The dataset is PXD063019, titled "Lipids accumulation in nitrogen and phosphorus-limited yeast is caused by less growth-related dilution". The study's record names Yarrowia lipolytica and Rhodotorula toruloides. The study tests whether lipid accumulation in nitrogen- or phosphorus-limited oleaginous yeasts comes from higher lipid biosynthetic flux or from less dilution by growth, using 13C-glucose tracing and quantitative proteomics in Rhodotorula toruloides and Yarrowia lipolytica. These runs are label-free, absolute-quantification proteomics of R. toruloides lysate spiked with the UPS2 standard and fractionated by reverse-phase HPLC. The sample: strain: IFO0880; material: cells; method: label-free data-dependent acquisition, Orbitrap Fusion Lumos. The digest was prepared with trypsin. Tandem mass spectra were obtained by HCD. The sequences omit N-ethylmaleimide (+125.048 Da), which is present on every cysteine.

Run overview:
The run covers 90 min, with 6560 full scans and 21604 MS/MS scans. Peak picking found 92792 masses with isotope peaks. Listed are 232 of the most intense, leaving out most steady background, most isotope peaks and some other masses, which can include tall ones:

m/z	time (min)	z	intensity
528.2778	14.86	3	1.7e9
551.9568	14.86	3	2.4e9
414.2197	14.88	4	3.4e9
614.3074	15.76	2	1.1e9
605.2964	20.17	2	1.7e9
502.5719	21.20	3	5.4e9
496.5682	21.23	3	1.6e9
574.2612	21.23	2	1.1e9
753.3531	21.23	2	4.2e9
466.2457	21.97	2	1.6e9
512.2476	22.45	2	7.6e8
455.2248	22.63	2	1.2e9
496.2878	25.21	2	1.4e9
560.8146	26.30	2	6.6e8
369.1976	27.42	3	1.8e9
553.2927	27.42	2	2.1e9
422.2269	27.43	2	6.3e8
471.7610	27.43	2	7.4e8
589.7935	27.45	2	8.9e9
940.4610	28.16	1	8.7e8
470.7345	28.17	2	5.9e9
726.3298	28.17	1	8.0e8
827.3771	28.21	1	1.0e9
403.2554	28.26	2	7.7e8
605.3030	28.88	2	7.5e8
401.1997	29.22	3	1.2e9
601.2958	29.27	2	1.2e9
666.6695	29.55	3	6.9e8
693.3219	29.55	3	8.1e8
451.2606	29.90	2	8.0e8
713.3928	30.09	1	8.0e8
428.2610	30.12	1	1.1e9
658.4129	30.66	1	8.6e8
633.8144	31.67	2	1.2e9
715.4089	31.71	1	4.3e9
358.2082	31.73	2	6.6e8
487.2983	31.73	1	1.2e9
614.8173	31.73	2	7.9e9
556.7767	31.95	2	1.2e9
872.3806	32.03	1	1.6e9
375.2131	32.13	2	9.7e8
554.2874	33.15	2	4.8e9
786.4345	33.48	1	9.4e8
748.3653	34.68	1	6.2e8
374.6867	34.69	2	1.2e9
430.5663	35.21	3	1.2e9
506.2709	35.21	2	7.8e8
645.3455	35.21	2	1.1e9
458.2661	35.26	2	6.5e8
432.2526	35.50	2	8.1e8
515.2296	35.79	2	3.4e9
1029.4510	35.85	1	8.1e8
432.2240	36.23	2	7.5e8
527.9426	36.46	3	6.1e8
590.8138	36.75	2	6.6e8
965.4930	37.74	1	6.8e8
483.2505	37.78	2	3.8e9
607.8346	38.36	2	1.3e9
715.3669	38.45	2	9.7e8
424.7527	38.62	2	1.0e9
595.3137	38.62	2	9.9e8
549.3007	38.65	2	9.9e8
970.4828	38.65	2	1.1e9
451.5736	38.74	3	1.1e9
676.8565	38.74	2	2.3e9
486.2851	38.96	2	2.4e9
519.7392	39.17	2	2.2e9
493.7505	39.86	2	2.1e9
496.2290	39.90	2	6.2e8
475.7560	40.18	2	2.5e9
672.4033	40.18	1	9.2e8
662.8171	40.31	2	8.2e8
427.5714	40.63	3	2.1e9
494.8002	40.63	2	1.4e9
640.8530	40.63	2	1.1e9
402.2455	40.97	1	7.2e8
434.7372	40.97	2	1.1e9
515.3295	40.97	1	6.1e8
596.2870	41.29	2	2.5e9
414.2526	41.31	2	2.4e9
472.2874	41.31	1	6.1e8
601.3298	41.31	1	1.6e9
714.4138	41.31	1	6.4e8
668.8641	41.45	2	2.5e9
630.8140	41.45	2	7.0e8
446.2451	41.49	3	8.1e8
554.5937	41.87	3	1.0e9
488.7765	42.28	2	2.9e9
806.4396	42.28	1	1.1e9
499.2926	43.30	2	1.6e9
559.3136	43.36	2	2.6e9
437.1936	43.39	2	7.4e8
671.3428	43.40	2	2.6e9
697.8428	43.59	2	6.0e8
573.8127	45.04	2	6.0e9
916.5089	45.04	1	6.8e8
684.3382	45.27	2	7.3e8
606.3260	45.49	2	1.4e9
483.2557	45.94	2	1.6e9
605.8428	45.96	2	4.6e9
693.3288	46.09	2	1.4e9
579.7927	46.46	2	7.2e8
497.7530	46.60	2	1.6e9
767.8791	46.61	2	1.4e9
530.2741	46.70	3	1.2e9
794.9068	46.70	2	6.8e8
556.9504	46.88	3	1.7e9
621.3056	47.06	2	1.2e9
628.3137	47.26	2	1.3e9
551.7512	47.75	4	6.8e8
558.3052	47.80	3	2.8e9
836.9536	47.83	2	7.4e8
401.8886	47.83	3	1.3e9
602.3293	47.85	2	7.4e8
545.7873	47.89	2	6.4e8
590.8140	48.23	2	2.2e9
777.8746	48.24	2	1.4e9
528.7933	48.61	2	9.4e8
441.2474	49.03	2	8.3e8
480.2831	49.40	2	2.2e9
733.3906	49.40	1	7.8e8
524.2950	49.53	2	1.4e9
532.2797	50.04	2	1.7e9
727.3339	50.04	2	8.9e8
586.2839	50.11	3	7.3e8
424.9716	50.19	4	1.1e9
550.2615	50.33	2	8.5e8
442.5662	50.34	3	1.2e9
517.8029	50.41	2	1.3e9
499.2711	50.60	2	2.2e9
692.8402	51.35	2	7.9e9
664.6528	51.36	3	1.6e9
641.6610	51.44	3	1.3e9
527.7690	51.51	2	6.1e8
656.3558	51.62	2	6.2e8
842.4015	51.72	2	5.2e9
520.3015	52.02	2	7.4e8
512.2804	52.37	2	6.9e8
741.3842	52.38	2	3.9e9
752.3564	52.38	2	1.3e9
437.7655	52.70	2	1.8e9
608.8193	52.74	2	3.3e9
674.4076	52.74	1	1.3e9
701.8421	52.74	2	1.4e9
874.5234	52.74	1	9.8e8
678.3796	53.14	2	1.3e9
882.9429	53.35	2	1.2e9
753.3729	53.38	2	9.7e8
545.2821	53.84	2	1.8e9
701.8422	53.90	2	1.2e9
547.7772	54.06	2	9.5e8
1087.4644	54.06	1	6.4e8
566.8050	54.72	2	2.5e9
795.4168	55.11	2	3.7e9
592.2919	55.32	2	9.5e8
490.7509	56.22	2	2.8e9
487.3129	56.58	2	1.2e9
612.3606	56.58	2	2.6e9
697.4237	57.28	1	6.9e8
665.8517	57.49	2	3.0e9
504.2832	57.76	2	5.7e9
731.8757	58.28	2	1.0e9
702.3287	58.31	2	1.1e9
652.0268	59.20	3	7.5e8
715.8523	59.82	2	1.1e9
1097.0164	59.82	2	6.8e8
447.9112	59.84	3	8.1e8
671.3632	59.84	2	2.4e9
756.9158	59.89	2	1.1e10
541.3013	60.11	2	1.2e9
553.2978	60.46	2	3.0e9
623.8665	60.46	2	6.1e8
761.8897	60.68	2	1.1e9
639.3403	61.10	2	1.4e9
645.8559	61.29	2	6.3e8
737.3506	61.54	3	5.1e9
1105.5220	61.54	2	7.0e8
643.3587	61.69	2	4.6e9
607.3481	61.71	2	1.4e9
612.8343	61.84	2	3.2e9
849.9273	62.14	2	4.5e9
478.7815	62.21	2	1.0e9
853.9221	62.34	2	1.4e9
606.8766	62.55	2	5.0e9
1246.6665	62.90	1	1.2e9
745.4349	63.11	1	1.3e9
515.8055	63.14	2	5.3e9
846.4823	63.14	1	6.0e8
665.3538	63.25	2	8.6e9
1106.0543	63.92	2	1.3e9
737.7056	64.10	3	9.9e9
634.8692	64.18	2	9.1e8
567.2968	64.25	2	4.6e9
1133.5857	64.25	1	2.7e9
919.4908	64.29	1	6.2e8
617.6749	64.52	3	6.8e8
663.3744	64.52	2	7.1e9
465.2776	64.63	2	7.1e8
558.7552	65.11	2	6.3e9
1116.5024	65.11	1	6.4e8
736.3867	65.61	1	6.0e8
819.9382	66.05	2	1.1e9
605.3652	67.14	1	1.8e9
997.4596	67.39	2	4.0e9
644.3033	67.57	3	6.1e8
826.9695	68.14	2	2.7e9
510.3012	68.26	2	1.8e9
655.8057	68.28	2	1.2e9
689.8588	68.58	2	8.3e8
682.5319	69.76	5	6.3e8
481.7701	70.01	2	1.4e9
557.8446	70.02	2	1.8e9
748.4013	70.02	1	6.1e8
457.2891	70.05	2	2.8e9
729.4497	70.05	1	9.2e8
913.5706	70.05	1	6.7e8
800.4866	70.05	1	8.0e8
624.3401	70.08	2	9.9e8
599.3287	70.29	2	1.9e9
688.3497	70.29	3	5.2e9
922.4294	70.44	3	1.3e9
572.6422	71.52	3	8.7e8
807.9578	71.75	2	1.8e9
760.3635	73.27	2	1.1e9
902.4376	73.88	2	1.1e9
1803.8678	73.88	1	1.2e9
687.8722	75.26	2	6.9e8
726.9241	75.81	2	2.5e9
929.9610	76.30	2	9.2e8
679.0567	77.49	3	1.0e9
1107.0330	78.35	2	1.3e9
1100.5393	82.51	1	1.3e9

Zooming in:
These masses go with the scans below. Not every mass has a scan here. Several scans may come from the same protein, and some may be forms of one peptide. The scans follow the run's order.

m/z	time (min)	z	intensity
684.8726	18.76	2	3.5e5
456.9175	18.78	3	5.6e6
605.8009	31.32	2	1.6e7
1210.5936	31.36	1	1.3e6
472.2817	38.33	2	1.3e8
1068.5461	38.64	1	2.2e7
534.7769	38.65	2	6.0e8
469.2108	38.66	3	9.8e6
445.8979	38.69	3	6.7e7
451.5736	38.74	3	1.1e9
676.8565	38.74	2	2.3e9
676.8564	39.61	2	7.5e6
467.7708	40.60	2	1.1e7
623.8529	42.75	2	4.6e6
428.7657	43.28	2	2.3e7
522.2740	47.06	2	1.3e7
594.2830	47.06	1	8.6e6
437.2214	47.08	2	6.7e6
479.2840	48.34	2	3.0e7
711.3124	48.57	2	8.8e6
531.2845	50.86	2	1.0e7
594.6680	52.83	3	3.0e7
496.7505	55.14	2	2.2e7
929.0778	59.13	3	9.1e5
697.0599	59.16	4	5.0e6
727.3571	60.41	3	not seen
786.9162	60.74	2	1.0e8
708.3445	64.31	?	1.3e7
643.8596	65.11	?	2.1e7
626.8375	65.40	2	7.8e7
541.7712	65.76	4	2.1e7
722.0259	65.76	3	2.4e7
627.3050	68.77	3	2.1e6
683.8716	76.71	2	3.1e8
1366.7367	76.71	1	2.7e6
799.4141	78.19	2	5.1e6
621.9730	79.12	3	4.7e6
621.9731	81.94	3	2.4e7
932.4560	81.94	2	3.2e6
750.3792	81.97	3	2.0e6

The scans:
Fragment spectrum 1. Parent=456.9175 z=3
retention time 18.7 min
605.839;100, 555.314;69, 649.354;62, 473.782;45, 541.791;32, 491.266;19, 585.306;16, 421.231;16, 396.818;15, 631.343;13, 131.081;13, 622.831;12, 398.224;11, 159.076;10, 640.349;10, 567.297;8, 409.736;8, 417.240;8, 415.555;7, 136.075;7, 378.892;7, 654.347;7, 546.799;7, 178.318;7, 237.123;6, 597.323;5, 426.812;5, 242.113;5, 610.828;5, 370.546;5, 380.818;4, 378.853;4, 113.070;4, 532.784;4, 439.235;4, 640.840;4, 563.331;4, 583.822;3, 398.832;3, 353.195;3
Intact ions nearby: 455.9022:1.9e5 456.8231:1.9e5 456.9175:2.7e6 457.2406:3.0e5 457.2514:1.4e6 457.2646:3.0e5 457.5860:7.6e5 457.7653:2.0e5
Assigned peaks:
  563.331 y4
  417.240 y6++ +NR
  473.782 y7++ +L
  555.314 y8++ +Y
  370.546 y8+++
  605.839 y9++ +T
  649.354 y10++ +S
  159.076 b2 +AS
  546.799 y8-NH3++
  597.323 y9-NH3++
  640.349 y10-H2O++
  640.840 y10-NH3++
  242.113 b3-H2O
  131.081 a2
  136.075 Imm-Y
What it could be: {"ASTYLNRPYRK": "95%"}

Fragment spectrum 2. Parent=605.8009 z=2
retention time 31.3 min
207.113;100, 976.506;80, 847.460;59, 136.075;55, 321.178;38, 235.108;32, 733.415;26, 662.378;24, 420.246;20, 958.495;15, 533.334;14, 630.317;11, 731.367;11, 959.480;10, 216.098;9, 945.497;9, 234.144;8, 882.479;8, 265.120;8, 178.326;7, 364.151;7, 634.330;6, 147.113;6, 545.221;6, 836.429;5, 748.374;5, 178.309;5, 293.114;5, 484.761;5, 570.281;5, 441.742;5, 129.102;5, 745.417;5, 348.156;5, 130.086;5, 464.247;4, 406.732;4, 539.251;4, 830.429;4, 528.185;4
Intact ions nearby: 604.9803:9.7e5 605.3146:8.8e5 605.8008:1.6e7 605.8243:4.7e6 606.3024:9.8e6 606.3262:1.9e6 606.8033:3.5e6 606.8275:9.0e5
Assigned peaks:
  147.113 y1 +K
  234.144 y2 +S
  321.178 y3 +S
  420.246 y4 +V
  533.334 y5 +L
  662.378 y6 +E
  733.415 y7 +A
  847.460 y8 +N
  976.506 y9 +E
  570.281 y10++ +Y
  235.108 b2 +AY
  364.151 b3 +E
  129.102 y1-H2O
  130.086 y1-NH3
  830.429 y8-NH3
  958.495 y9-H2O
  959.480 y9-NH3
  207.113 a2
  265.120 internal YE-CO
  293.114 internal YE
  136.075 Imm-Y
What it could be: {"AYENAELVSSK": "99%"}

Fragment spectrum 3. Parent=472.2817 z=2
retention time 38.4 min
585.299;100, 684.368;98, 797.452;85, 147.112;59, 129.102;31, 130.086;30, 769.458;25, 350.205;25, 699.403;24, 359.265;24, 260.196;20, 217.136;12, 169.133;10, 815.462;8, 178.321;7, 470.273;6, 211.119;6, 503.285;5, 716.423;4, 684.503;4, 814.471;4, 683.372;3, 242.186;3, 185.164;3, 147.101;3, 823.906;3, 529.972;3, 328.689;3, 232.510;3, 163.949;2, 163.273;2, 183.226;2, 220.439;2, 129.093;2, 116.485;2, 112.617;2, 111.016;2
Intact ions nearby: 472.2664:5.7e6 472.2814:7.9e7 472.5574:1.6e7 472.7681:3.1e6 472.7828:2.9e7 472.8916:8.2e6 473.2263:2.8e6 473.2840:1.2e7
Assigned peaks:
  147.112 y1 +K
  260.196 y2 +L
  359.265 y3 +V
  716.423 y6 +IED
  470.273 b4
  585.299 b5 +D
  684.368 b6 +V
  797.452 b7 +L
  129.102 y1-H2O
  130.086 y1-NH3
  242.186 y2-H2O
  211.119 b2-NH3
  769.458 a7
What it could be: {"ARIEDVLK": "95%"}

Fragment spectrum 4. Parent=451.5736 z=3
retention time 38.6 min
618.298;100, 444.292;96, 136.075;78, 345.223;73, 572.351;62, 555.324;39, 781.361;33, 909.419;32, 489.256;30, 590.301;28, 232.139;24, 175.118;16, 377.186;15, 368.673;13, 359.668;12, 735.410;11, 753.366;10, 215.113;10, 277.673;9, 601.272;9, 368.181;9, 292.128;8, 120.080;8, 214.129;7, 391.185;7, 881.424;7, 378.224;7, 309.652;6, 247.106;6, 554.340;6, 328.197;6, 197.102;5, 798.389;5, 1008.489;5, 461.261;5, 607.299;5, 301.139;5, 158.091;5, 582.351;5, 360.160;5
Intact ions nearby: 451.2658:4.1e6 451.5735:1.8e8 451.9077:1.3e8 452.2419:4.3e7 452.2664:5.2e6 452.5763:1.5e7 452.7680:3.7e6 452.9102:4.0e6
Assigned peaks:
  175.118 y1 +R
  232.139 y2 +G
  345.223 y3 +I
  444.292 y4 +V
  572.351 y5 +Q
  735.410 y6 +Y
  214.129 b2 +GR
  489.256 b4 +FQ
  618.298 b5 +E
  309.652 b5++
  781.361 b6 +Y
  391.185 b6++
  909.419 b7 +Q
  1008.489 b8 +V
  158.091 y1-NH3
  215.113 y2-NH3
  328.197 y3-NH3
  555.324 y5-NH3
  197.102 b2-NH3
  601.272 b5-NH3
  301.139 b5-NH3++
  461.261 a4
  590.301 a5
  753.366 a6
  881.424 a7
  292.128 internal YQ
  120.080 Imm-F
  136.075 Imm-Y
What it could be: {"GRFQEYQVIGR": "99%"}

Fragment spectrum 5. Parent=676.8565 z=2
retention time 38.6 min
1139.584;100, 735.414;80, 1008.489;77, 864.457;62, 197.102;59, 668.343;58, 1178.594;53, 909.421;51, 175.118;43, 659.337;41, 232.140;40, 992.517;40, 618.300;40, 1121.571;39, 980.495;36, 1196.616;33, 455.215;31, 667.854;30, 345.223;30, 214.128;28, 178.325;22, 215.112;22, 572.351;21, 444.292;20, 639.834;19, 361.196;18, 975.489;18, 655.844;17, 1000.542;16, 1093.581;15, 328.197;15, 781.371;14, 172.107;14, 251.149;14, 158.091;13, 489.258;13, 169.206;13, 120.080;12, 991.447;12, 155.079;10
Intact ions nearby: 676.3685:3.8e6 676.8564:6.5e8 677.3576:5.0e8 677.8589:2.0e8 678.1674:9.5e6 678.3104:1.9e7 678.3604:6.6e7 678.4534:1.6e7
The same neutral mass as scan 4, in a different charge state and at about the same time. The peaks in common include scan 4's b7, b8, y1, y2, y3, y4, y5 and y6.
Assigned peaks:
  175.118 y1 +R
  232.140 y2 +G
  345.223 y3 +I
  444.292 y4 +V
  572.351 y5 +Q
  735.414 y6 +Y
  864.457 y7 +E
  992.517 y8 +Q
  1139.584 y9 +F
  214.128 b2 +GR
  361.196 b3 +F
  489.258 b4 +Q
  618.300 b5 +E
  781.371 b6 +Y
  909.421 b7 +Q
  455.215 b7++
  1008.489 b8 +V
  1121.571 b9 +I
  1178.594 b10 +G
  158.091 y1-NH3
  215.112 y2-NH3
  328.197 y3-NH3
  975.489 y8-NH3
  639.834 y10-NH3++
  197.102 b2-NH3
  980.495 a8
  1093.581 a9
  667.854 precursor-H2O++
  668.343 precursor-NH3++
  120.080 Imm-F
What it could be: {"GRFQEYQVIGR": "99%"}

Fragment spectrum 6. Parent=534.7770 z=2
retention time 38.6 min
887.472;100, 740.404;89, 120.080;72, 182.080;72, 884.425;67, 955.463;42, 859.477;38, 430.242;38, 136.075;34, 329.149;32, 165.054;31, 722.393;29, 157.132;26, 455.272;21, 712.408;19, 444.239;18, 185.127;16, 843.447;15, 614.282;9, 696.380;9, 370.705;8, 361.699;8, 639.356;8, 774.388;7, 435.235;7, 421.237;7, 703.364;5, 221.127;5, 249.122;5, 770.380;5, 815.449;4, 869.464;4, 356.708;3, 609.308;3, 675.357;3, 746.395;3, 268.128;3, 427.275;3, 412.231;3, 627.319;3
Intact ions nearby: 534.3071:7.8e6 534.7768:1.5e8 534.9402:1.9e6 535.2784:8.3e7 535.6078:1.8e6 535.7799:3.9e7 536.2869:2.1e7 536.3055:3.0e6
Assigned peaks:
  182.080 y1 +Y
  329.149 y2 +F
  614.282 y5 +PST
  770.380 y6 +R
  884.425 y7 +N
  955.463 y8 +A
  185.127 b2 +LA
  455.272 b4 +NR
  639.356 b6 +PS
  740.404 b7 +T
  370.705 b7++
  887.472 b8 +F
  444.239 b8++
  722.393 b7-H2O
  361.699 b7-H2O++
  869.464 b8-H2O
  435.235 b8-H2O++
  157.132 a2
  427.275 a4
  712.408 a7
  859.477 a8
  221.127 internal TF-CO
  249.122 internal TF
  120.080 Imm-F
  136.075 Imm-Y
What it could be: {"LANRPSTFY": "99%"}

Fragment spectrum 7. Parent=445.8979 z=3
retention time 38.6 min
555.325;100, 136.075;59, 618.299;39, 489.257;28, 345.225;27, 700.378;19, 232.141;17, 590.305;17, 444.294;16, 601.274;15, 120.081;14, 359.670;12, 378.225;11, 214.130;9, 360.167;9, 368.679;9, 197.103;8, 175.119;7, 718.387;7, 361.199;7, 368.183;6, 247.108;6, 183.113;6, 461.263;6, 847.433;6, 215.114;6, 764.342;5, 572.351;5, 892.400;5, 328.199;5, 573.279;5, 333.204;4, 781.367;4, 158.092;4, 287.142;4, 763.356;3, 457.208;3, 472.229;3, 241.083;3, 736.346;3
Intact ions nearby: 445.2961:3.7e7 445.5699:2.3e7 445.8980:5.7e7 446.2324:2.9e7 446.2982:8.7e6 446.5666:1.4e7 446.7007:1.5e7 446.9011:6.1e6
Against scan 5, the neutral mass is about 17.03 Da lighter. Recurring here: that scan's b3, b4, b5, b6, y1, y2, y3 and y4. Moved by the same mass: scan 5's b7 to 892.400, y5 to 555.325, y6 to 718.387, y7 to 847.433.
Assigned peaks:
  175.119 y1 +R
  232.141 y2 +G
  345.225 y3 +I
  444.294 y4 +V
  555.325 y5 +Q(-17.03)
  718.387 y6 +Y
  847.433 y7 +E
  214.130 b2 +GR
  361.199 b3 +F
  489.257 b4 +Q
  618.299 b5 +E
  781.367 b6 +Y
  892.400 b7 +Q(-17.03)
  158.092 y1-NH3
  215.114 y2-NH3
  328.199 y3-NH3
  197.103 b2-NH3
  472.229 b4-NH3
  601.274 b5-NH3
  763.356 b6-H2O
  764.342 b6-NH3
  333.204 a3
  461.263 a4
  590.305 a5
  120.081 Imm-F
  136.075 Imm-Y
What it could be: {"GRFQEYQ(-17.03)VIGR": "70%"}

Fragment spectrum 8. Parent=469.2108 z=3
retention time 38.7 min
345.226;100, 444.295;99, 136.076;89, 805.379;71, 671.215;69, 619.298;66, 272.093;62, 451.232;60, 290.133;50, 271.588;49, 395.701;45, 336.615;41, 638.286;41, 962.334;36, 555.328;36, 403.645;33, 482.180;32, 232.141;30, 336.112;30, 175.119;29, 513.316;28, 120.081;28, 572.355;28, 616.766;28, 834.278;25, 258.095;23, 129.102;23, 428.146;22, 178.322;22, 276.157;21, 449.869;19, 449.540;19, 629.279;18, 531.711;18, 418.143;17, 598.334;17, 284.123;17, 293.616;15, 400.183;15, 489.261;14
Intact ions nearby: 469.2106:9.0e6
Relative to scan 4, the neutral mass is about 52.91 Da heavier. Shared peaks include that scan's b4, y1, y2, y3, y4 and y5. Shifted by that mass, divided by the ion's charge: that scan's b5 to 671.215, b5++ to 336.112, b6 to 834.278, b7 to 962.334.
Assigned peaks:
  175.119 y1 +R
  232.141 y2 +G
  345.226 y3 +I
  444.295 y4 +V
  572.355 y5 +Q
  489.261 b4
  671.215 b5 +E(+52.91)
  336.112 b5++
  834.278 b6 +Y
  962.334 b7 +Q
  555.328 y5-NH3
  120.081 Imm-F
  136.076 Imm-Y
What it could be: {"GRFQEYQVIGR and an iron(III) ion in place of three protons (+52.911 Da), position not fixed by the fragments": "90%"}

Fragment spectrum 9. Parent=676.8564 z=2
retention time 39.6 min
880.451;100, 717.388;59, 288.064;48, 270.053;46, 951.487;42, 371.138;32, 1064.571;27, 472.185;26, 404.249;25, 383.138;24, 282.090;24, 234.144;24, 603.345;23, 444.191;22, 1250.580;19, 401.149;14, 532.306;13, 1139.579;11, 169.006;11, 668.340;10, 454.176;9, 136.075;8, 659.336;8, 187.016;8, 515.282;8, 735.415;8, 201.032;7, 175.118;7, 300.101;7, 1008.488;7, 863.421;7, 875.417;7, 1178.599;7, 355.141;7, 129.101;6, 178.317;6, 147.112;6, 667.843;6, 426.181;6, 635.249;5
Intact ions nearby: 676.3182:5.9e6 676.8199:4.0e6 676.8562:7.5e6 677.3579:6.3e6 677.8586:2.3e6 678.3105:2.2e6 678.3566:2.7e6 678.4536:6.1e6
Same precursor as scan 5. Recurring here: scan 5's b8, b10, y1, y6 and y9.
Assigned peaks:
  175.118 y1 +R
  735.415 y6
  1139.579 y9 +FQE
  1008.488 b8
  1178.599 b10 +IG
  667.843 precursor-H2O++
  668.340 precursor-NH3++
  136.075 Imm-Y
What it could be: {"GRFQEYQVIGR": "90%"}

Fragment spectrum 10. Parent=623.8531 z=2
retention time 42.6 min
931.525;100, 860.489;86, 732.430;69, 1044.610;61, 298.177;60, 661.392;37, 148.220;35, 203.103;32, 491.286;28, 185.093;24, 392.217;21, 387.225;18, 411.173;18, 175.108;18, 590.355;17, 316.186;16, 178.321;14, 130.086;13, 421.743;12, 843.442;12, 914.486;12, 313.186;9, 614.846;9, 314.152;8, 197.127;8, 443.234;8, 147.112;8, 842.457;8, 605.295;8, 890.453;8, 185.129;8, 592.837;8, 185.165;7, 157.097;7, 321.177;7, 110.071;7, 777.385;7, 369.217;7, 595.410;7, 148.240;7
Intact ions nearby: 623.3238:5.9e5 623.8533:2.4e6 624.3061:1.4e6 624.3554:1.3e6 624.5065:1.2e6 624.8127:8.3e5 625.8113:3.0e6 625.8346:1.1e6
Assigned peaks:
  147.112 y1 +K
  321.177 y3 +SS
  392.217 y4 +A
  491.286 y5 +V
  590.355 y6 +V
  661.392 y7 +A
  732.430 y8 +A
  860.489 y9 +Q
  931.525 y10 +A
  1044.610 y11 +L
  203.103 b2 +TT
  316.186 b3 +L
  387.225 b4 +A
  130.086 y1-NH3
  421.743 y9-H2O++
  914.486 y10-NH3
  185.093 b2-H2O
  298.177 b3-H2O
  369.217 b4-H2O
  175.108 a2
  614.846 precursor-H2O++
  185.129 internal LA
  313.186 internal LAQ
What it could be: {"TTLAQAAVVASSK": "99%"}

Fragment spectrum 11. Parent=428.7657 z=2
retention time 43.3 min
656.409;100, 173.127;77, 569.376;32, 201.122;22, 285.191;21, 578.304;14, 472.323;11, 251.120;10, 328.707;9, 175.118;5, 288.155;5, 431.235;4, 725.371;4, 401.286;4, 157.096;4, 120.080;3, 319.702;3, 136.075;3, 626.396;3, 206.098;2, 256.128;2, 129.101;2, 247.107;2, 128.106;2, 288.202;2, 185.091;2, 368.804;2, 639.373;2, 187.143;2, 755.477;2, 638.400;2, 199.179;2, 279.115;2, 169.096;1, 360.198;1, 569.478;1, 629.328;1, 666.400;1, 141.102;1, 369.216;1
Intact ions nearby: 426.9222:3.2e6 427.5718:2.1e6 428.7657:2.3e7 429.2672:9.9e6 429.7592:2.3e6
Assigned peaks:
  175.118 y1 +R
  288.202 y2 +L
  401.286 y3 +L
  472.323 y4 +A
  569.376 y5 +P
  285.191 y5++
  656.409 y6 +S
  328.707 y6++
  755.477 y7 +V
  201.122 b2 +TV
  288.155 b3 +S
  638.400 y6-H2O
  319.702 y6-H2O++
  173.127 a2
  141.102 internal PA-CO
  157.096 internal SP-CO
  169.096 internal PA
  185.091 internal SP
  256.128 internal SPA
What it could be: {"TVSPALLR": "99%"}
Further peaks fit a co-eluting peptide: MFFAQGR/2 at m/z 428.71, with b2 279.115, y3 360.198, y4 431.235, y5 578.304, y6 725.371

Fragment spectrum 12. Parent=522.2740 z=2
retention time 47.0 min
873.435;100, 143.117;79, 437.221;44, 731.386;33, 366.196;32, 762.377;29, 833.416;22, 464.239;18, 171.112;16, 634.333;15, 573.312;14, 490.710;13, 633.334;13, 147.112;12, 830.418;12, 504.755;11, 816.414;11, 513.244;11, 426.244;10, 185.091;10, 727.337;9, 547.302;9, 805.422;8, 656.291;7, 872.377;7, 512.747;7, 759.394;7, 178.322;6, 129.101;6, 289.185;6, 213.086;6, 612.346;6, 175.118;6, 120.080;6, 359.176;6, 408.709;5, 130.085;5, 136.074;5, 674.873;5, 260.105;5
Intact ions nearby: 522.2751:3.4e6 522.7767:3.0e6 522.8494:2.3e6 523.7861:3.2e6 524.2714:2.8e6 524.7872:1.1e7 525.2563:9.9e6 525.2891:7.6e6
Assigned peaks:
  147.112 y1 +K
  289.185 y3 +AA
  426.244 y4 +H
  573.312 y5 +F
  759.394 y6 +W
  816.414 y7 +G
  408.709 y7++
  873.435 y8 +G
  437.221 y8++
  171.112 b2 +GI
  129.101 y1-H2O
  130.085 y1-NH3
  143.117 a2
  120.080 Imm-F
What it could be: {"GIGGWFHAAK": "99%"}

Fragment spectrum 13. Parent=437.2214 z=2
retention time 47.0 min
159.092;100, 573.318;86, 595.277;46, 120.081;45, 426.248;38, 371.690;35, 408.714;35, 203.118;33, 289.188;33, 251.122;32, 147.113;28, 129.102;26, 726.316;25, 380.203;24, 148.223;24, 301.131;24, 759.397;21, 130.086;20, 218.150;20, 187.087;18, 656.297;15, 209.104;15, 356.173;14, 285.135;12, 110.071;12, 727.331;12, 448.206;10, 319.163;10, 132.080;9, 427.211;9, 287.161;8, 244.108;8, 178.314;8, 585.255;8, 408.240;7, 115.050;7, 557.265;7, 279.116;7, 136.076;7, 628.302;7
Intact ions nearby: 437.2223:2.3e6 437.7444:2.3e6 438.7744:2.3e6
Compared with scan 12, the neutral mass is about 170.11 Da lighter. The two peak together, so the shorter may have broken off the longer in the ion source. Shared peaks include that scan's y1, y3, y4, y5, y6 and y7++.
Assigned peaks:
  147.113 y1 +K
  218.150 y2 +A
  289.188 y3 +A
  426.248 y4 +H
  573.318 y5 +F
  287.161 y5++
  759.397 y6 +W
  380.203 y6++
  408.714 y7++ +G
  115.050 b2 +GG
  301.131 b3 +W
  448.206 b4 +F
  585.255 b5 +H
  656.297 b6 +A
  727.331 b7 +A
  129.102 y1-H2O
  130.086 y1-NH3
  408.240 y4-H2O
  371.690 y6-NH3++
  557.265 a5
  628.302 a6
  209.104 internal HA
  244.108 internal GW
  285.135 internal FH
  356.173 internal FHA
  427.211 internal FHAA
  110.071 Imm-H
  120.081 Imm-F
  159.092 Imm-W
What it could be: {"GGWFHAAK": "99%"}

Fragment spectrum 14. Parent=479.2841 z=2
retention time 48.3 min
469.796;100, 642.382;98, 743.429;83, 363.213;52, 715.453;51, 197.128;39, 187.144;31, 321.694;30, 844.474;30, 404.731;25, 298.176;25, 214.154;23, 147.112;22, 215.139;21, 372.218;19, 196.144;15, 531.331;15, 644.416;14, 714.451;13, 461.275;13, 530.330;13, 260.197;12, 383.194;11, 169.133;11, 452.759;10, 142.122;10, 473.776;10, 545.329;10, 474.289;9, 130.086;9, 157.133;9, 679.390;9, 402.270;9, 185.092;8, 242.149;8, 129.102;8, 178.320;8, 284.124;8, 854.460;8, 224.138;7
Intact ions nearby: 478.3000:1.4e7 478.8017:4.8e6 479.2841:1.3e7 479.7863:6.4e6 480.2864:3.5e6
Assigned peaks:
  147.112 y1 +K
  260.197 y2 +I
  474.289 y4 +DV
  545.329 y5 +A
  642.382 y6 +P
  321.694 y6++
  743.429 y7 +T
  372.218 y7++
  844.474 y8 +T
  215.139 b2 +LT
  129.102 y1-H2O
  130.086 y1-NH3
  363.213 y7-H2O++
  197.128 b2-H2O
  298.176 b3-H2O
  187.144 a2
  284.124 internal PAD
  383.194 internal PADV
What it could be: {"LTTPADVIK": "99%"}

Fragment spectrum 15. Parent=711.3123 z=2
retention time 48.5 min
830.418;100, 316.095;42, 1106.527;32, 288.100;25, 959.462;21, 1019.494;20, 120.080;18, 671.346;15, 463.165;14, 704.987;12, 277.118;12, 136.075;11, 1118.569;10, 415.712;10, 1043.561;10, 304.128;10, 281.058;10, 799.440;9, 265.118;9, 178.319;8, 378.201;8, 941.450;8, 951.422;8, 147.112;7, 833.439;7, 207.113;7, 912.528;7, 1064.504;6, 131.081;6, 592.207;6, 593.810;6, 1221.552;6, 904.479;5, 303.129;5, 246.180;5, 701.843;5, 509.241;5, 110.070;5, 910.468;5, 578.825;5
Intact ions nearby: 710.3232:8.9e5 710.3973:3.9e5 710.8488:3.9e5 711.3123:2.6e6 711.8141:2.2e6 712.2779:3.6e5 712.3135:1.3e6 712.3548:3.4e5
Assigned peaks:
  147.112 y1 +K
  246.180 y2 +V
  830.418 y7
  415.712 y7++
  959.462 y8 +E
  1106.527 y9 +F
  316.095 b2 +SC
  463.165 b3 +F
  592.207 b4 +E
  941.450 y8-H2O
  288.100 a2
  277.118 internal FE
  120.080 Imm-F
What it could be: {"SCFEPNNQMVK": "99%"}

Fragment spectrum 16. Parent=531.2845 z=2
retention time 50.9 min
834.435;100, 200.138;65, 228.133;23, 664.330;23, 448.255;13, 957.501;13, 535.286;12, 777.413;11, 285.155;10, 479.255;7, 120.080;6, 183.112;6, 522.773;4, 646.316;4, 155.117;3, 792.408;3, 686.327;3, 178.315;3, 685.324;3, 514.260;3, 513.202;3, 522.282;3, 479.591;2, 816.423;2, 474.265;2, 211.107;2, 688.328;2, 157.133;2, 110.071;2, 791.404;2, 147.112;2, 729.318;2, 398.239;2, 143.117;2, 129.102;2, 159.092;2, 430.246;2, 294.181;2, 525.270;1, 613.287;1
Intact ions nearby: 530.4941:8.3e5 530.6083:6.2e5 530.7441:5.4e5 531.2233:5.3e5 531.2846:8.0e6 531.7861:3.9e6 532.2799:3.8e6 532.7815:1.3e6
Assigned peaks:
  147.112 y1 +K
  294.181 y2 +F
  448.255 y4 +PG
  535.286 y5 +S
  664.330 y6 +Q(+0.98)
  777.413 y7 +I
  834.435 y8 +G
  474.265 y9++ +L
  228.133 b2 +NL
  285.155 b3 +G
  398.239 b4 +I
  129.102 y1-H2O
  430.246 y4-H2O
  646.316 y6-H2O
  816.423 y8-H2O
  211.107 b2-NH3
  200.138 a2
  522.282 precursor-H2O++
  522.773 precursor-NH3++
  120.080 Imm-F
What it could be: {"NLGIQ(+0.98)SPGFK": "99%"}

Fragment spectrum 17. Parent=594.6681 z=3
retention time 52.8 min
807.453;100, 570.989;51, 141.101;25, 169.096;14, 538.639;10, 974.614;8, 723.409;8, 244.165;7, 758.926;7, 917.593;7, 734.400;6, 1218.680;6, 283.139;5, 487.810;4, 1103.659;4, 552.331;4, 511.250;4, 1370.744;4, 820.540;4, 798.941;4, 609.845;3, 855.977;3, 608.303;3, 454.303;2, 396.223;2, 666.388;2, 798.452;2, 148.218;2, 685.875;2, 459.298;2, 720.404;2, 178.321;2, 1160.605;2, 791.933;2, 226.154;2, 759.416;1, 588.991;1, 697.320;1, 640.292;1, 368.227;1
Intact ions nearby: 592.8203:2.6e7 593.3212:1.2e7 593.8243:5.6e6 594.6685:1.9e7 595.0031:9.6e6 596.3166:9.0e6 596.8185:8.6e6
Assigned peaks:
  244.165 y2 +PK
  454.303 y4 +PL
  820.540 y7 +PLR
  917.593 y8 +P
  459.298 y8++
  974.614 y9 +G
  487.810 y9++
  1103.659 y10 +E
  552.331 y10++
  1218.680 y11 +D
  609.845 y11++
  666.388 y12++ +L
  723.409 y13++ +N
  758.926 y14++ +A
  807.453 y15++ +P
  538.639 y15+++
  855.977 y16++ +P
  570.989 y16+++
  169.096 b2 +AP
  226.154 y2-H2O
  798.452 y15-H2O++
  798.941 y15-NH3++
  141.101 a2
  588.991 precursor-NH3+++
  283.139 internal PAN
  396.223 internal PANL
  511.250 internal PANLD
  608.303 internal PPANLD
  640.292 internal PANLDE
What it could be: {"APPANLDEGPPLRPLPK": "99%"}

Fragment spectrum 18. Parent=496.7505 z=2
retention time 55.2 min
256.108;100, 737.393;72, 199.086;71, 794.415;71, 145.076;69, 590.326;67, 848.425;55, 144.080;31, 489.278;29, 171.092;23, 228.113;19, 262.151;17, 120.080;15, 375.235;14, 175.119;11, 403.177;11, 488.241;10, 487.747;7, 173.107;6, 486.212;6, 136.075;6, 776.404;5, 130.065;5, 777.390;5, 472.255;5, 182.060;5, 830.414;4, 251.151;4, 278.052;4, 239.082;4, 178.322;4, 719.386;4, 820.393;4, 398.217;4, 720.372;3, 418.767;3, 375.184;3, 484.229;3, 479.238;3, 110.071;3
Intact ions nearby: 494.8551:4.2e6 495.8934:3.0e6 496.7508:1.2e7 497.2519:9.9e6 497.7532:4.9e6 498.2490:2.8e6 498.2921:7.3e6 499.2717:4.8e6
Assigned peaks:
  175.119 y1 +R
  262.151 y2 +S
  375.235 y3 +I
  489.278 y4 +N
  472.255 y4-NH3
  486.212 b4-H2O
  487.747 precursor-H2O++
  488.241 precursor-NH3++
What it could be: {"(+42.01)-MSRSNISR": "70%"}

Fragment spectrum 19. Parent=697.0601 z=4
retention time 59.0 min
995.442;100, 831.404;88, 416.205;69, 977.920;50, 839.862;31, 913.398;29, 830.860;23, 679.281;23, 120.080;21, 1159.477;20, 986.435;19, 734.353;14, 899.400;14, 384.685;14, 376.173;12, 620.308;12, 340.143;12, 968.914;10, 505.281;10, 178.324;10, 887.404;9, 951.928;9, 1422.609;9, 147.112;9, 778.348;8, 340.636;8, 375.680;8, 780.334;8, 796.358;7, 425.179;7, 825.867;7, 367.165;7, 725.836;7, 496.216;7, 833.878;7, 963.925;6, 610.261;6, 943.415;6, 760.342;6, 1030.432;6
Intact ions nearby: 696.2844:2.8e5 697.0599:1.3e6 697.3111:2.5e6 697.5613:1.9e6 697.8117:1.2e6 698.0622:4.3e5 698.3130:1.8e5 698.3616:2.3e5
Assigned peaks:
  147.112 y1 +K
  505.281 y4 +QMV
  620.308 y5 +N(+0.98)
  734.353 y6 +N
  831.404 y7 +P
  416.205 y7++
  1422.609 y11
  780.334 y12++ +H
  830.860 y13++ +T
  887.404 y14++ +L
  951.928 y15++ +E
  995.442 y16++ +S
  425.179 b4
  496.216 b5 +A
  610.261 b6 +N
  796.358 b8 +SV
  725.836 b14++
  839.862 b15++ +C
  913.398 b16++ +F
  977.920 b17++ +E
  943.415 y8-NH3
  986.435 y16-H2O++
  679.281 b7-H2O
  340.143 b7-H2O++
  340.636 b7-NH3++
  778.348 b8-H2O
  968.914 b17-H2O++
  120.080 Imm-F
What it could be: {"ASHEANSVSELTHSCFEPNN(+0.98)QMVK": "90%", "ASHEANSVSELTHSCFEPN(+0.98)NQMVK": "5%"}
The site of the modification is ambiguous.

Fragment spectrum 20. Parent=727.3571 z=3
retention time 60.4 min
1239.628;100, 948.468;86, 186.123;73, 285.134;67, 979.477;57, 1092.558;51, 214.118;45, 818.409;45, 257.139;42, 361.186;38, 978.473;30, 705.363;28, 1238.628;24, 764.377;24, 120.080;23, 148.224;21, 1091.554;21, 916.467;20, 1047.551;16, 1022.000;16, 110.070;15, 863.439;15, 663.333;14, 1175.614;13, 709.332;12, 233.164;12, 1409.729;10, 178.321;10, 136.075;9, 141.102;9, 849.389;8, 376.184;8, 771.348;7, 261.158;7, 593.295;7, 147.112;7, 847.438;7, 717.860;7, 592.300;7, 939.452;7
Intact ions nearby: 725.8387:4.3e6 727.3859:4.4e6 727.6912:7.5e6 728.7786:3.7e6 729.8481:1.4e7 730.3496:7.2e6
Assigned peaks:
  847.438 y7
  1047.551 y9 +SL
  1175.614 y10 +Q
  1409.729 y12 +PH
  705.363 y12++
  818.409 y14++ +PE
  948.468 y16++ +PY
  1022.000 y17++ +F
  285.134 b2 +HF
  771.348 b6
  916.467 y16-CH4SO++
  939.452 y16-H2O++
  257.139 a2
  110.070 Imm-H
  120.080 Imm-F
  136.075 Imm-Y
What it could be: {"HFPYPEPHQSLSELVM(+15.99)PR": "90%"}

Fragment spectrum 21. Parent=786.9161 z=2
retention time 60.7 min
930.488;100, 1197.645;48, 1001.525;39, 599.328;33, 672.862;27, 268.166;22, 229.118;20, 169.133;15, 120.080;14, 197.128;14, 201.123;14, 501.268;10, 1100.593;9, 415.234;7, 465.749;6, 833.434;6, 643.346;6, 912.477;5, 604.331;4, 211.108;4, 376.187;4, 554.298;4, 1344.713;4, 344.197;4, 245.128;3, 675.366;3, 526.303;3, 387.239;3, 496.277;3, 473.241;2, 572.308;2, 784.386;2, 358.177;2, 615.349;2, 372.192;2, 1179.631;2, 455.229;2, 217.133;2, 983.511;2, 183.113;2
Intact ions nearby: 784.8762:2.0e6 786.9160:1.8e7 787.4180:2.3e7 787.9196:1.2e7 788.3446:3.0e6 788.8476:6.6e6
Assigned peaks:
  604.331 y6
  675.366 y7 +A
  833.434 y9 +GT
  930.488 y10 +P
  465.749 y10++
  1001.525 y11 +A
  501.268 y11++
  1100.593 y12 +V
  1197.645 y13 +P
  599.328 y13++
  1344.713 y14 +F
  672.862 y14++
  229.118 b2 +DI
  376.187 b3 +F
  473.241 b4 +P
  572.308 b5 +V
  643.346 b6 +A
  912.477 y10-H2O
  983.511 y11-H2O
  1179.631 y13-H2O
  211.108 b2-H2O
  358.177 b3-H2O
  455.229 b4-H2O
  554.298 b5-H2O
  201.123 a2
  615.349 a6
  169.133 internal PV-CO
  197.128 internal PV
  217.133 internal FP-CO
  245.128 internal FP
  268.166 internal PVA
  344.197 internal FPV
  415.234 internal FPVA
  120.080 Imm-F
What it could be: {"DIFPVAPGTAGTLGEK": "65%", "EVFPVAPGTAGTLGEK": "20%"}
More than one peptide fits the precursor and some of the fragments.

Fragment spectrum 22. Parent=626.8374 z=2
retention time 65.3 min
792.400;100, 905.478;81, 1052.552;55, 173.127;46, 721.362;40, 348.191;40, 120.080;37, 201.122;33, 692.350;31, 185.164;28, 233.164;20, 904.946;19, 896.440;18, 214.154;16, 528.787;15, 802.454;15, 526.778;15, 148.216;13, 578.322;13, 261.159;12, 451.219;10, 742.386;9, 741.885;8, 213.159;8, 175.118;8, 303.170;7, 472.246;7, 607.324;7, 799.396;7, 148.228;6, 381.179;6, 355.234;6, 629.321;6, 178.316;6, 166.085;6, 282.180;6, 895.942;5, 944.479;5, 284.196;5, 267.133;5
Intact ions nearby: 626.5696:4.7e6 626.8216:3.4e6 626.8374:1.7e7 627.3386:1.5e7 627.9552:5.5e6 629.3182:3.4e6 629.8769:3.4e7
Assigned peaks:
  166.085 y1 +F
  267.133 y2 +T
  451.219 y4 +PS
  607.324 y5 +R
  721.362 y6 +N
  792.400 y7 +A
  905.478 y8 +L
  1052.552 y9 +F
  526.778 y9++
  201.122 b2 +SL
  348.191 b3 +F
  802.454 b7
  629.321 b6-NH3
  173.127 a2
  233.164 internal LF-CO
  261.159 internal LF
  120.080 Imm-F
What it could be: {"SLFLANRPSTF": "99%"}

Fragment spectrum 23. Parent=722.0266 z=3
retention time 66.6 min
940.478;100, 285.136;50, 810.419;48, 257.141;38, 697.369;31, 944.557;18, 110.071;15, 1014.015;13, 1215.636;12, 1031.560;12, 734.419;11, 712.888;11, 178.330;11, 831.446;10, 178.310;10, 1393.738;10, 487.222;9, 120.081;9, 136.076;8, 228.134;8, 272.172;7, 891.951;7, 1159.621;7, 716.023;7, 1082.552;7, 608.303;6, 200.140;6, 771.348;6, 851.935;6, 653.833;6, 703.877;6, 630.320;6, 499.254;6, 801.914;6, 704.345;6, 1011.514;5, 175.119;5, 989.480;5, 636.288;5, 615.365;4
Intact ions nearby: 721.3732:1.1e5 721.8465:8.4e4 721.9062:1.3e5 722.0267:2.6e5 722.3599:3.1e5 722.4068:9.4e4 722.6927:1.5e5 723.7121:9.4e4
Against scan 20, this peptide measures about 15.99 Da lighter. The peaks in common include scan 20's b2 and b6. Moved by the same mass, divided by the ion's charge: scan 20's y7 to 831.446, y9 to 1031.560, y10 to 1159.621, y12 to 1393.738, y12++ to 697.369.
Assigned peaks:
  175.119 y1 +R
  272.172 y2 +P
  615.365 y5 +LVM
  831.446 y7 +SE
  1031.560 y9 +SL
  1159.621 y10 +Q
  1393.738 y12 +PH
  697.369 y12++
  810.419 y14++ +PE
  891.951 y15++ +Y
  940.478 y16++ +P
  1014.015 y17++ +F
  285.136 b2 +HF
  771.348 b6
  801.914 y14-NH3++
  257.141 a2
  716.023 precursor-H2O+++
  487.222 internal PYPE
  110.071 Imm-H
  120.081 Imm-F
  136.076 Imm-Y
What it could be: {"HFPYPEPHQSLSELVMPR": "99%"}

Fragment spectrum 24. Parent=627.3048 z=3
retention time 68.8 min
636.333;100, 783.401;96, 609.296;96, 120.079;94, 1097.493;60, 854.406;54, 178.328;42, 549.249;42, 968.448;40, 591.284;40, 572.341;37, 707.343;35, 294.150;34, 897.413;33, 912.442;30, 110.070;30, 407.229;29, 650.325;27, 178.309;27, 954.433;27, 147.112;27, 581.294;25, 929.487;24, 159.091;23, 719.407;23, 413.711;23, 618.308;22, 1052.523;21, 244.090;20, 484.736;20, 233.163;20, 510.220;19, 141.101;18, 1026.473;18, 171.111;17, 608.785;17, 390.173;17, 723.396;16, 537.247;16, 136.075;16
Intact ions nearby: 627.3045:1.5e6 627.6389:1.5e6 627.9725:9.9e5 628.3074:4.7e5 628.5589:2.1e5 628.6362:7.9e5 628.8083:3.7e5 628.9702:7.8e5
Assigned peaks:
  147.112 y1 +K
  294.150 y2 +M(+15.99)
  407.229 y3 +L
  636.333 y5 +TQ
  783.401 y6 +F
  912.442 y7 +E
  1026.473 y8 +N
  244.090 b3 +AN(+0.98)G
  537.247 b6 +GHV
  650.325 b7 +L
  707.343 b8 +G
  854.406 b9 +F
  968.448 b10 +N
  484.736 b10++
  1097.493 b11 +E
  549.249 b11++
  719.407 y6-CH4SO
  171.111 internal LG
  110.070 Imm-H
  120.079 Imm-F
What it could be: {"AN(+0.98)GGHVLGFNEFTQLM(+15.99)K": "95%"}

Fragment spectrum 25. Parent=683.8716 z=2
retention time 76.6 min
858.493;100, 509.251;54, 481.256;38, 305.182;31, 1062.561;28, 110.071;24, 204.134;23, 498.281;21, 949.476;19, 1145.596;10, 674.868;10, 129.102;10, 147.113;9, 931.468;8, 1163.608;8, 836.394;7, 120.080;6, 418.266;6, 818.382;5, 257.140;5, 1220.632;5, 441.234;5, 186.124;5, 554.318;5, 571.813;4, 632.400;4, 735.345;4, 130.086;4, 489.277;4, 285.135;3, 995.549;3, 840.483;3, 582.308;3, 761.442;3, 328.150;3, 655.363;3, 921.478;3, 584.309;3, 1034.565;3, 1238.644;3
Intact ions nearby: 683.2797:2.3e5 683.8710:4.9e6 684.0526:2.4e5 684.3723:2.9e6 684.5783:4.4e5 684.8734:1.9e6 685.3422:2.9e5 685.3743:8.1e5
Assigned peaks:
  147.113 y1 +K
  204.134 y2 +G
  305.182 y3 +T
  418.266 y4 +I
  632.400 y6 +TL
  761.442 y7 +E
  858.493 y8 +P
  995.549 y9 +H
  498.281 y9++
  571.813 y10++ +F
  509.251 b4
  735.345 b6 +PE
  836.394 b7 +T
  949.476 b8 +L
  1062.561 b9 +I
  1163.608 b10 +T
  582.308 b10++
  1220.632 b11 +G
  129.102 y1-H2O
  130.086 y1-NH3
  186.124 y2-H2O
  840.483 y8-H2O
  489.277 y9-H2O++
  818.382 b7-H2O
  931.468 b8-H2O
  1145.596 b10-H2O
  481.256 a4
  921.478 a8
  1034.565 a9
  674.868 precursor-H2O++
  257.140 internal FH-CO
  285.135 internal FH
  328.150 internal PET
  441.234 internal PETL
  554.318 internal PETLI
  655.363 internal PETLIT
  110.071 Imm-H
  120.080 Imm-F
What it could be: {"(-17.03)-QLFHPETLITGK": "99%"}

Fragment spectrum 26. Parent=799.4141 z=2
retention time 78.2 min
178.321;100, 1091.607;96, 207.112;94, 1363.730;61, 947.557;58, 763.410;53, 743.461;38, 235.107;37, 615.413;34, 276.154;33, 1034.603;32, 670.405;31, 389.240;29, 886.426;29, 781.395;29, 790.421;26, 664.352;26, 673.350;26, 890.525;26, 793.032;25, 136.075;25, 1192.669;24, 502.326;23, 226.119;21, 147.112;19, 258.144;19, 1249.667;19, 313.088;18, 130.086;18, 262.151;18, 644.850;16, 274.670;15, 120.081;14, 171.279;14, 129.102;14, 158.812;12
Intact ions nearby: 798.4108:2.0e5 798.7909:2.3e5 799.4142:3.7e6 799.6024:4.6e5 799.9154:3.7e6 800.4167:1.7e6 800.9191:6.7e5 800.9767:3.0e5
Assigned peaks:
  147.112 y1 +K
  276.154 y2 +E
  389.240 y3 +L
  502.326 y4 +L
  615.413 y5 +L
  743.461 y7 +GA
  890.525 y8 +F
  947.557 y9 +G
  1034.603 y10 +S
  1091.607 y11 +G
  1192.669 y12 +T
  1249.667 y13 +G
  1363.730 y15 +GG
  235.107 b2 +SF
  129.102 y1-H2O
  130.086 y1-NH3
  258.144 y2-H2O
  644.850 y14-H2O++
  673.350 y15-H2O++
  207.112 a2
  790.421 precursor-H2O++
  120.081 Imm-F
What it could be: {"SFGGGTGSGFGALLLEK": "99%"}

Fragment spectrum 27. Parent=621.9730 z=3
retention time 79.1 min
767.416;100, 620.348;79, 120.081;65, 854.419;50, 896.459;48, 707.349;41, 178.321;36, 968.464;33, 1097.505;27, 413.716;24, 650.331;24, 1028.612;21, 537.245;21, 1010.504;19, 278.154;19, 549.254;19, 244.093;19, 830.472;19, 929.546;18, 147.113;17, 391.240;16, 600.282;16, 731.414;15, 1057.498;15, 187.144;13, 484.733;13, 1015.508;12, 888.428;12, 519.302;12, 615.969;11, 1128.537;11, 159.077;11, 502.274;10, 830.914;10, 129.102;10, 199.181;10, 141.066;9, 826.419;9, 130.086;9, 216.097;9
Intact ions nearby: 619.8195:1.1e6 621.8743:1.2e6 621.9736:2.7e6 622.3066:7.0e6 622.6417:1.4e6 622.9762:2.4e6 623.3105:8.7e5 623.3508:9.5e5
Against scan 24, the neutral mass is about 16.00 Da lighter. Recurring here: that scan's b7, b8, b9, b10, b10++, b11, b11++ and y1. Moved by the same mass: scan 24's y2 to 278.154, y3 to 391.240, y5 to 620.348, y6 to 767.416, y7 to 896.459.
Assigned peaks:
  147.113 y1 +K
  278.154 y2 +M
  391.240 y3 +L
  519.302 y4 +Q
  620.348 y5 +T
  767.416 y6 +F
  896.459 y7 +E
  1010.504 y8 +N
  244.093 b3 +AN(+0.98)G
  537.245 b6 +GHV
  650.331 b7 +L
  707.349 b8 +G
  854.419 b9 +F
  968.464 b10 +N
  484.733 b10++
  1097.505 b11 +E
  549.254 b11++
  129.102 y1-H2O
  130.086 y1-NH3
  502.274 y4-NH3
  830.914 y15-NH3++
  888.428 y16-NH3++
  159.077 a2
  216.097 a3
  615.969 precursor-H2O+++
  120.081 Imm-F
What it could be: {"AN(+0.98)GGHVLGFNEFTQLMK": "95%"}

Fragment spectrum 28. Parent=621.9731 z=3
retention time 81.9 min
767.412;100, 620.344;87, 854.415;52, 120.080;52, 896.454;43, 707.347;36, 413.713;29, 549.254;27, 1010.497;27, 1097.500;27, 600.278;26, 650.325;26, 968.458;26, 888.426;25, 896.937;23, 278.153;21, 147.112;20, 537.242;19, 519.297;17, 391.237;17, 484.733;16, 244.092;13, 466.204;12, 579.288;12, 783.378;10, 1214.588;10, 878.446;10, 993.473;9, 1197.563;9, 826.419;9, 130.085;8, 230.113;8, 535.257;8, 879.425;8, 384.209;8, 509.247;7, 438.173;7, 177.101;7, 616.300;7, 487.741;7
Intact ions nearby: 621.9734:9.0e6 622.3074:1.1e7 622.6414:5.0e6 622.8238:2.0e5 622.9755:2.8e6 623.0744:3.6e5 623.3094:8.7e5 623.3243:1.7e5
The same precursor as scan 27, but 3 min later. Recurring here: scan 27's y1, y2, y3, y4, y5, y6, y7 and y8.
Assigned peaks:
  147.112 y1 +K
  278.153 y2 +M
  391.237 y3 +L
  519.297 y4 +Q
  620.344 y5 +T
  767.412 y6 +F
  384.209 y6++
  896.454 y7 +E
  1010.497 y8 +N
  579.288 y9++ +F
  1214.588 y10 +G
  896.937 y16++
  244.092 b3 +AN(+0.98)G
  438.173 b5 +GH
  537.242 b6 +V
  650.325 b7 +L
  707.347 b8 +G
  854.415 b9 +F
  968.458 b10 +N
  484.733 b10++
  1097.500 b11 +E
  549.254 b11++
  130.085 y1-NH3
  878.446 y7-H2O
  879.425 y7-NH3
  993.473 y8-NH3
  1197.563 y10-NH3
  888.426 y16-NH3++
  509.247 a6
  826.419 a9
  616.300 precursor-NH3+++
  230.113 internal TQ
  120.080 Imm-F
What it could be: {"AN(+0.98)GGHVLGFNEFTQLMK": "98%"}

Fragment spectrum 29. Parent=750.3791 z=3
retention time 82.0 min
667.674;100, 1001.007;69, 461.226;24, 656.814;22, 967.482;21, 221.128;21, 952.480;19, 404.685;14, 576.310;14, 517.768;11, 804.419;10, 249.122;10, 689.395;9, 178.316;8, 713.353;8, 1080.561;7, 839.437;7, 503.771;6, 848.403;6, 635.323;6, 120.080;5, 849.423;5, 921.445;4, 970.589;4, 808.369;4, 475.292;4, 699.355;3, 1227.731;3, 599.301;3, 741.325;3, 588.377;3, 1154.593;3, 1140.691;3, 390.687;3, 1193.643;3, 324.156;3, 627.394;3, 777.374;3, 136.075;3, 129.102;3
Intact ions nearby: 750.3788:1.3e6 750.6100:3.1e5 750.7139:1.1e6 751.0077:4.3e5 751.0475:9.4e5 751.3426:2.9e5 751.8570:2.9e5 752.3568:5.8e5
Assigned peaks:
  576.310 y6
  689.395 y7 +L
  804.419 y8 +D
  967.482 y9 +Y
  1080.561 y10 +I
  1193.643 y11 +L
  839.437 y15++
  952.480 y17++ +PE
  635.323 y17+++
  1001.007 y18++ +P
  667.674 y18+++
  249.122 b2 +TF
  221.128 a2
  324.156 internal PPE
  120.080 Imm-F
  136.075 Imm-Y
What it could be: {"TFPPEPSYHLIYDLGSGSLR": "90%"}

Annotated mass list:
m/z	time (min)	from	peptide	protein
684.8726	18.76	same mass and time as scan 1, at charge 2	ASTYLNRPYRK	a variant or close relative of Dimethylaniline monooxygenase (A0A511KGT4)
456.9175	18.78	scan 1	ASTYLNRPYRK	a variant or close relative of Dimethylaniline monooxygenase (A0A511KGT4)
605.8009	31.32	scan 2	AYENAELVSSK	Dimethylaniline monooxygenase (A0A511KGT4)
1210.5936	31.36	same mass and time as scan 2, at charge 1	AYENAELVSSK	Dimethylaniline monooxygenase (A0A511KGT4)
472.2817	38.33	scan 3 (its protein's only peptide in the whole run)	ARIEDVLK	Acyl carrier protein (A0A061B1B7) (rests on one peptide)
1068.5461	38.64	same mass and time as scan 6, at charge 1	LANRPSTFY	60S ribosomal protein L20 (A0A061BNJ5)
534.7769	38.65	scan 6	LANRPSTFY	60S ribosomal protein L20 (A0A061BNJ5)
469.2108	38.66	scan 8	GRFQEYQVIGR plus an iron(III) ion in place of three protons (+52.911 Da), site not determined	60S ribosomal protein L20 (A0A061BNJ5)
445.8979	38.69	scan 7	GRFQEYQ(-17.03)VIGR (uncertain)	60S ribosomal protein L20 (A0A061BNJ5), if the peptide is right
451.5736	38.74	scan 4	GRFQEYQVIGR	60S ribosomal protein L20 (A0A061BNJ5)
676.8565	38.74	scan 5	GRFQEYQVIGR	60S ribosomal protein L20 (A0A061BNJ5)
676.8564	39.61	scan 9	GRFQEYQVIGR	60S ribosomal protein L20 (A0A061BNJ5)
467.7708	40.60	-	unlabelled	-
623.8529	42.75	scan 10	TTLAQAAVVASSK	Set1 complex component ash2 (A0A0K3CMG4)
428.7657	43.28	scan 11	TVSPALLR	RHTO0S24e01024g1_1 (A0A061BGW9)
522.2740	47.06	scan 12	GIGGWFHAAK	RHTO0S24e01024g1_1 (A0A061BGW9)
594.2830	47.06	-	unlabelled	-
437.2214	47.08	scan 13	GGWFHAAK	RHTO0S24e01024g1_1 (A0A061BGW9)
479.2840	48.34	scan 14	LTTPADVIK	Mitochondrial aspartate-glutamate transporter AGC1 (A0A0K3CJZ1)
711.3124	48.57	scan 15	SCFEPNNQMVK	Tubulin alpha chain (A0A0K3CRK8)
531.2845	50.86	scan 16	NLGIQ(+0.98)SPGFK	Tubulin alpha chain (A0A0K3CRK8)
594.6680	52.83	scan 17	APPANLDEGPPLRPLPK	Set1 complex component ash2 (A0A0K3CMG4)
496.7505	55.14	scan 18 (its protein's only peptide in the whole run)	(+42.01)-MSRSNISR (uncertain)	Uncharacterized protein (A0A1D8N7E6), if the peptide is right (rests on one peptide)
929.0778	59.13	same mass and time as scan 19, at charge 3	ASHEANSVSELTHSCFEPNN(+0.98)QMVK (site uncertain)	Tubulin alpha chain (A0A0K3CRK8)
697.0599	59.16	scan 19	ASHEANSVSELTHSCFEPNN(+0.98)QMVK (site uncertain)	Tubulin alpha chain (A0A0K3CRK8)
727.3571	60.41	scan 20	HFPYPEPHQSLSELVM(+15.99)PR	Mitochondrial aspartate-glutamate transporter AGC1 (A0A0K3CJZ1)
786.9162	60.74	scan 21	DIFPVAPGTAGTLGEK (uncertain)	-
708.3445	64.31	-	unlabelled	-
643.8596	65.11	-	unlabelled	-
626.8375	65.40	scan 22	SLFLANRPSTF	60S ribosomal protein L20 (A0A061BNJ5)
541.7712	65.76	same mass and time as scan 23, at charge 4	HFPYPEPHQSLSELVMPR	Mitochondrial aspartate-glutamate transporter AGC1 (A0A0K3CJZ1)
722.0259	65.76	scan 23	HFPYPEPHQSLSELVMPR	Mitochondrial aspartate-glutamate transporter AGC1 (A0A0K3CJZ1)
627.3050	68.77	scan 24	AN(+0.98)GGHVLGFNEFTQLM(+15.99)K	Mitochondrial aspartate-glutamate transporter AGC1 (A0A0K3CJZ1)
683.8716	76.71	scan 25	(-17.03)-QLFHPETLITGK	Tubulin alpha chain (A0A0K3CRK8)
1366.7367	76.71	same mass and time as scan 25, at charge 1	(-17.03)-QLFHPETLITGK	Tubulin alpha chain (A0A0K3CRK8)
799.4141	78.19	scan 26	SFGGGTGSGFGALLLEK	Tubulin alpha chain (A0A0K3CRK8)
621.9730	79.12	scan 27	AN(+0.98)GGHVLGFNEFTQLMK	Mitochondrial aspartate-glutamate transporter AGC1 (A0A0K3CJZ1)
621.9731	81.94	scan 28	AN(+0.98)GGHVLGFNEFTQLMK	Mitochondrial aspartate-glutamate transporter AGC1 (A0A0K3CJZ1)
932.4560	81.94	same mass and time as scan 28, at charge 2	AN(+0.98)GGHVLGFNEFTQLMK	Mitochondrial aspartate-glutamate transporter AGC1 (A0A0K3CJZ1)
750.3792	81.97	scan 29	TFPPEPSYHLIYDLGSGSLR	BY PROTMAP: gi|472582732|gb|EMS20403.1| protein of heat shock protein Hsp70 family [Rhodosporidium toruloides NP11] gi|647401986|emb|CDR48293.1| RHTO0S17e00562g1_1 [Rhodosporidium toruloides] (A0A0K3CT81)

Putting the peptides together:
- Scans 1 and 2: 2 peptides of Dimethylaniline monooxygenase (Rt10032_c08g3579, A0A511KGT4) or of its close relatives.
- Scans 4, 5, 6, 8, 9 and 22: 3 peptides of 60S ribosomal protein L20 (FGENESH: predicted gene_13.173, A0A061BNJ5). These scans cover residues 2-12 and 161-172 of its 172 residues. Scan 7 may belong here too.
- Scans 10 and 17: 2 peptides of Set1 complex component ash2 (FGENESH: predicted gene_12.189, A0A0K3CMG4). These scans cover residues 334-350 and 533-545 of its 586 residues.
- Scans 11, 12 and 13: 3 peptides of RHTO0S24e01024g1_1 (RHTO0S_24e01024g, A0A061BGW9). These scans cover residues 347-356 and 441-448 of its 489 residues.
- Scans 14, 20, 23, 24, 27 and 28: 3 peptides of Mitochondrial aspartate-glutamate transporter AGC1 (FGENESH: predicted gene_9.465, A0A0K3CJZ1). These scans cover residues 174-190, 577-585 and 646-663 of its 693 residues.
- Scans 15, 16, 19, 25 and 26: 5 peptides of Tubulin alpha chain (FGENESH: predicted gene_11.138, A0A0K3CRK8). These scans cover residues 86-97, 141-157, 217-226 and 282-305 of its 448 residues.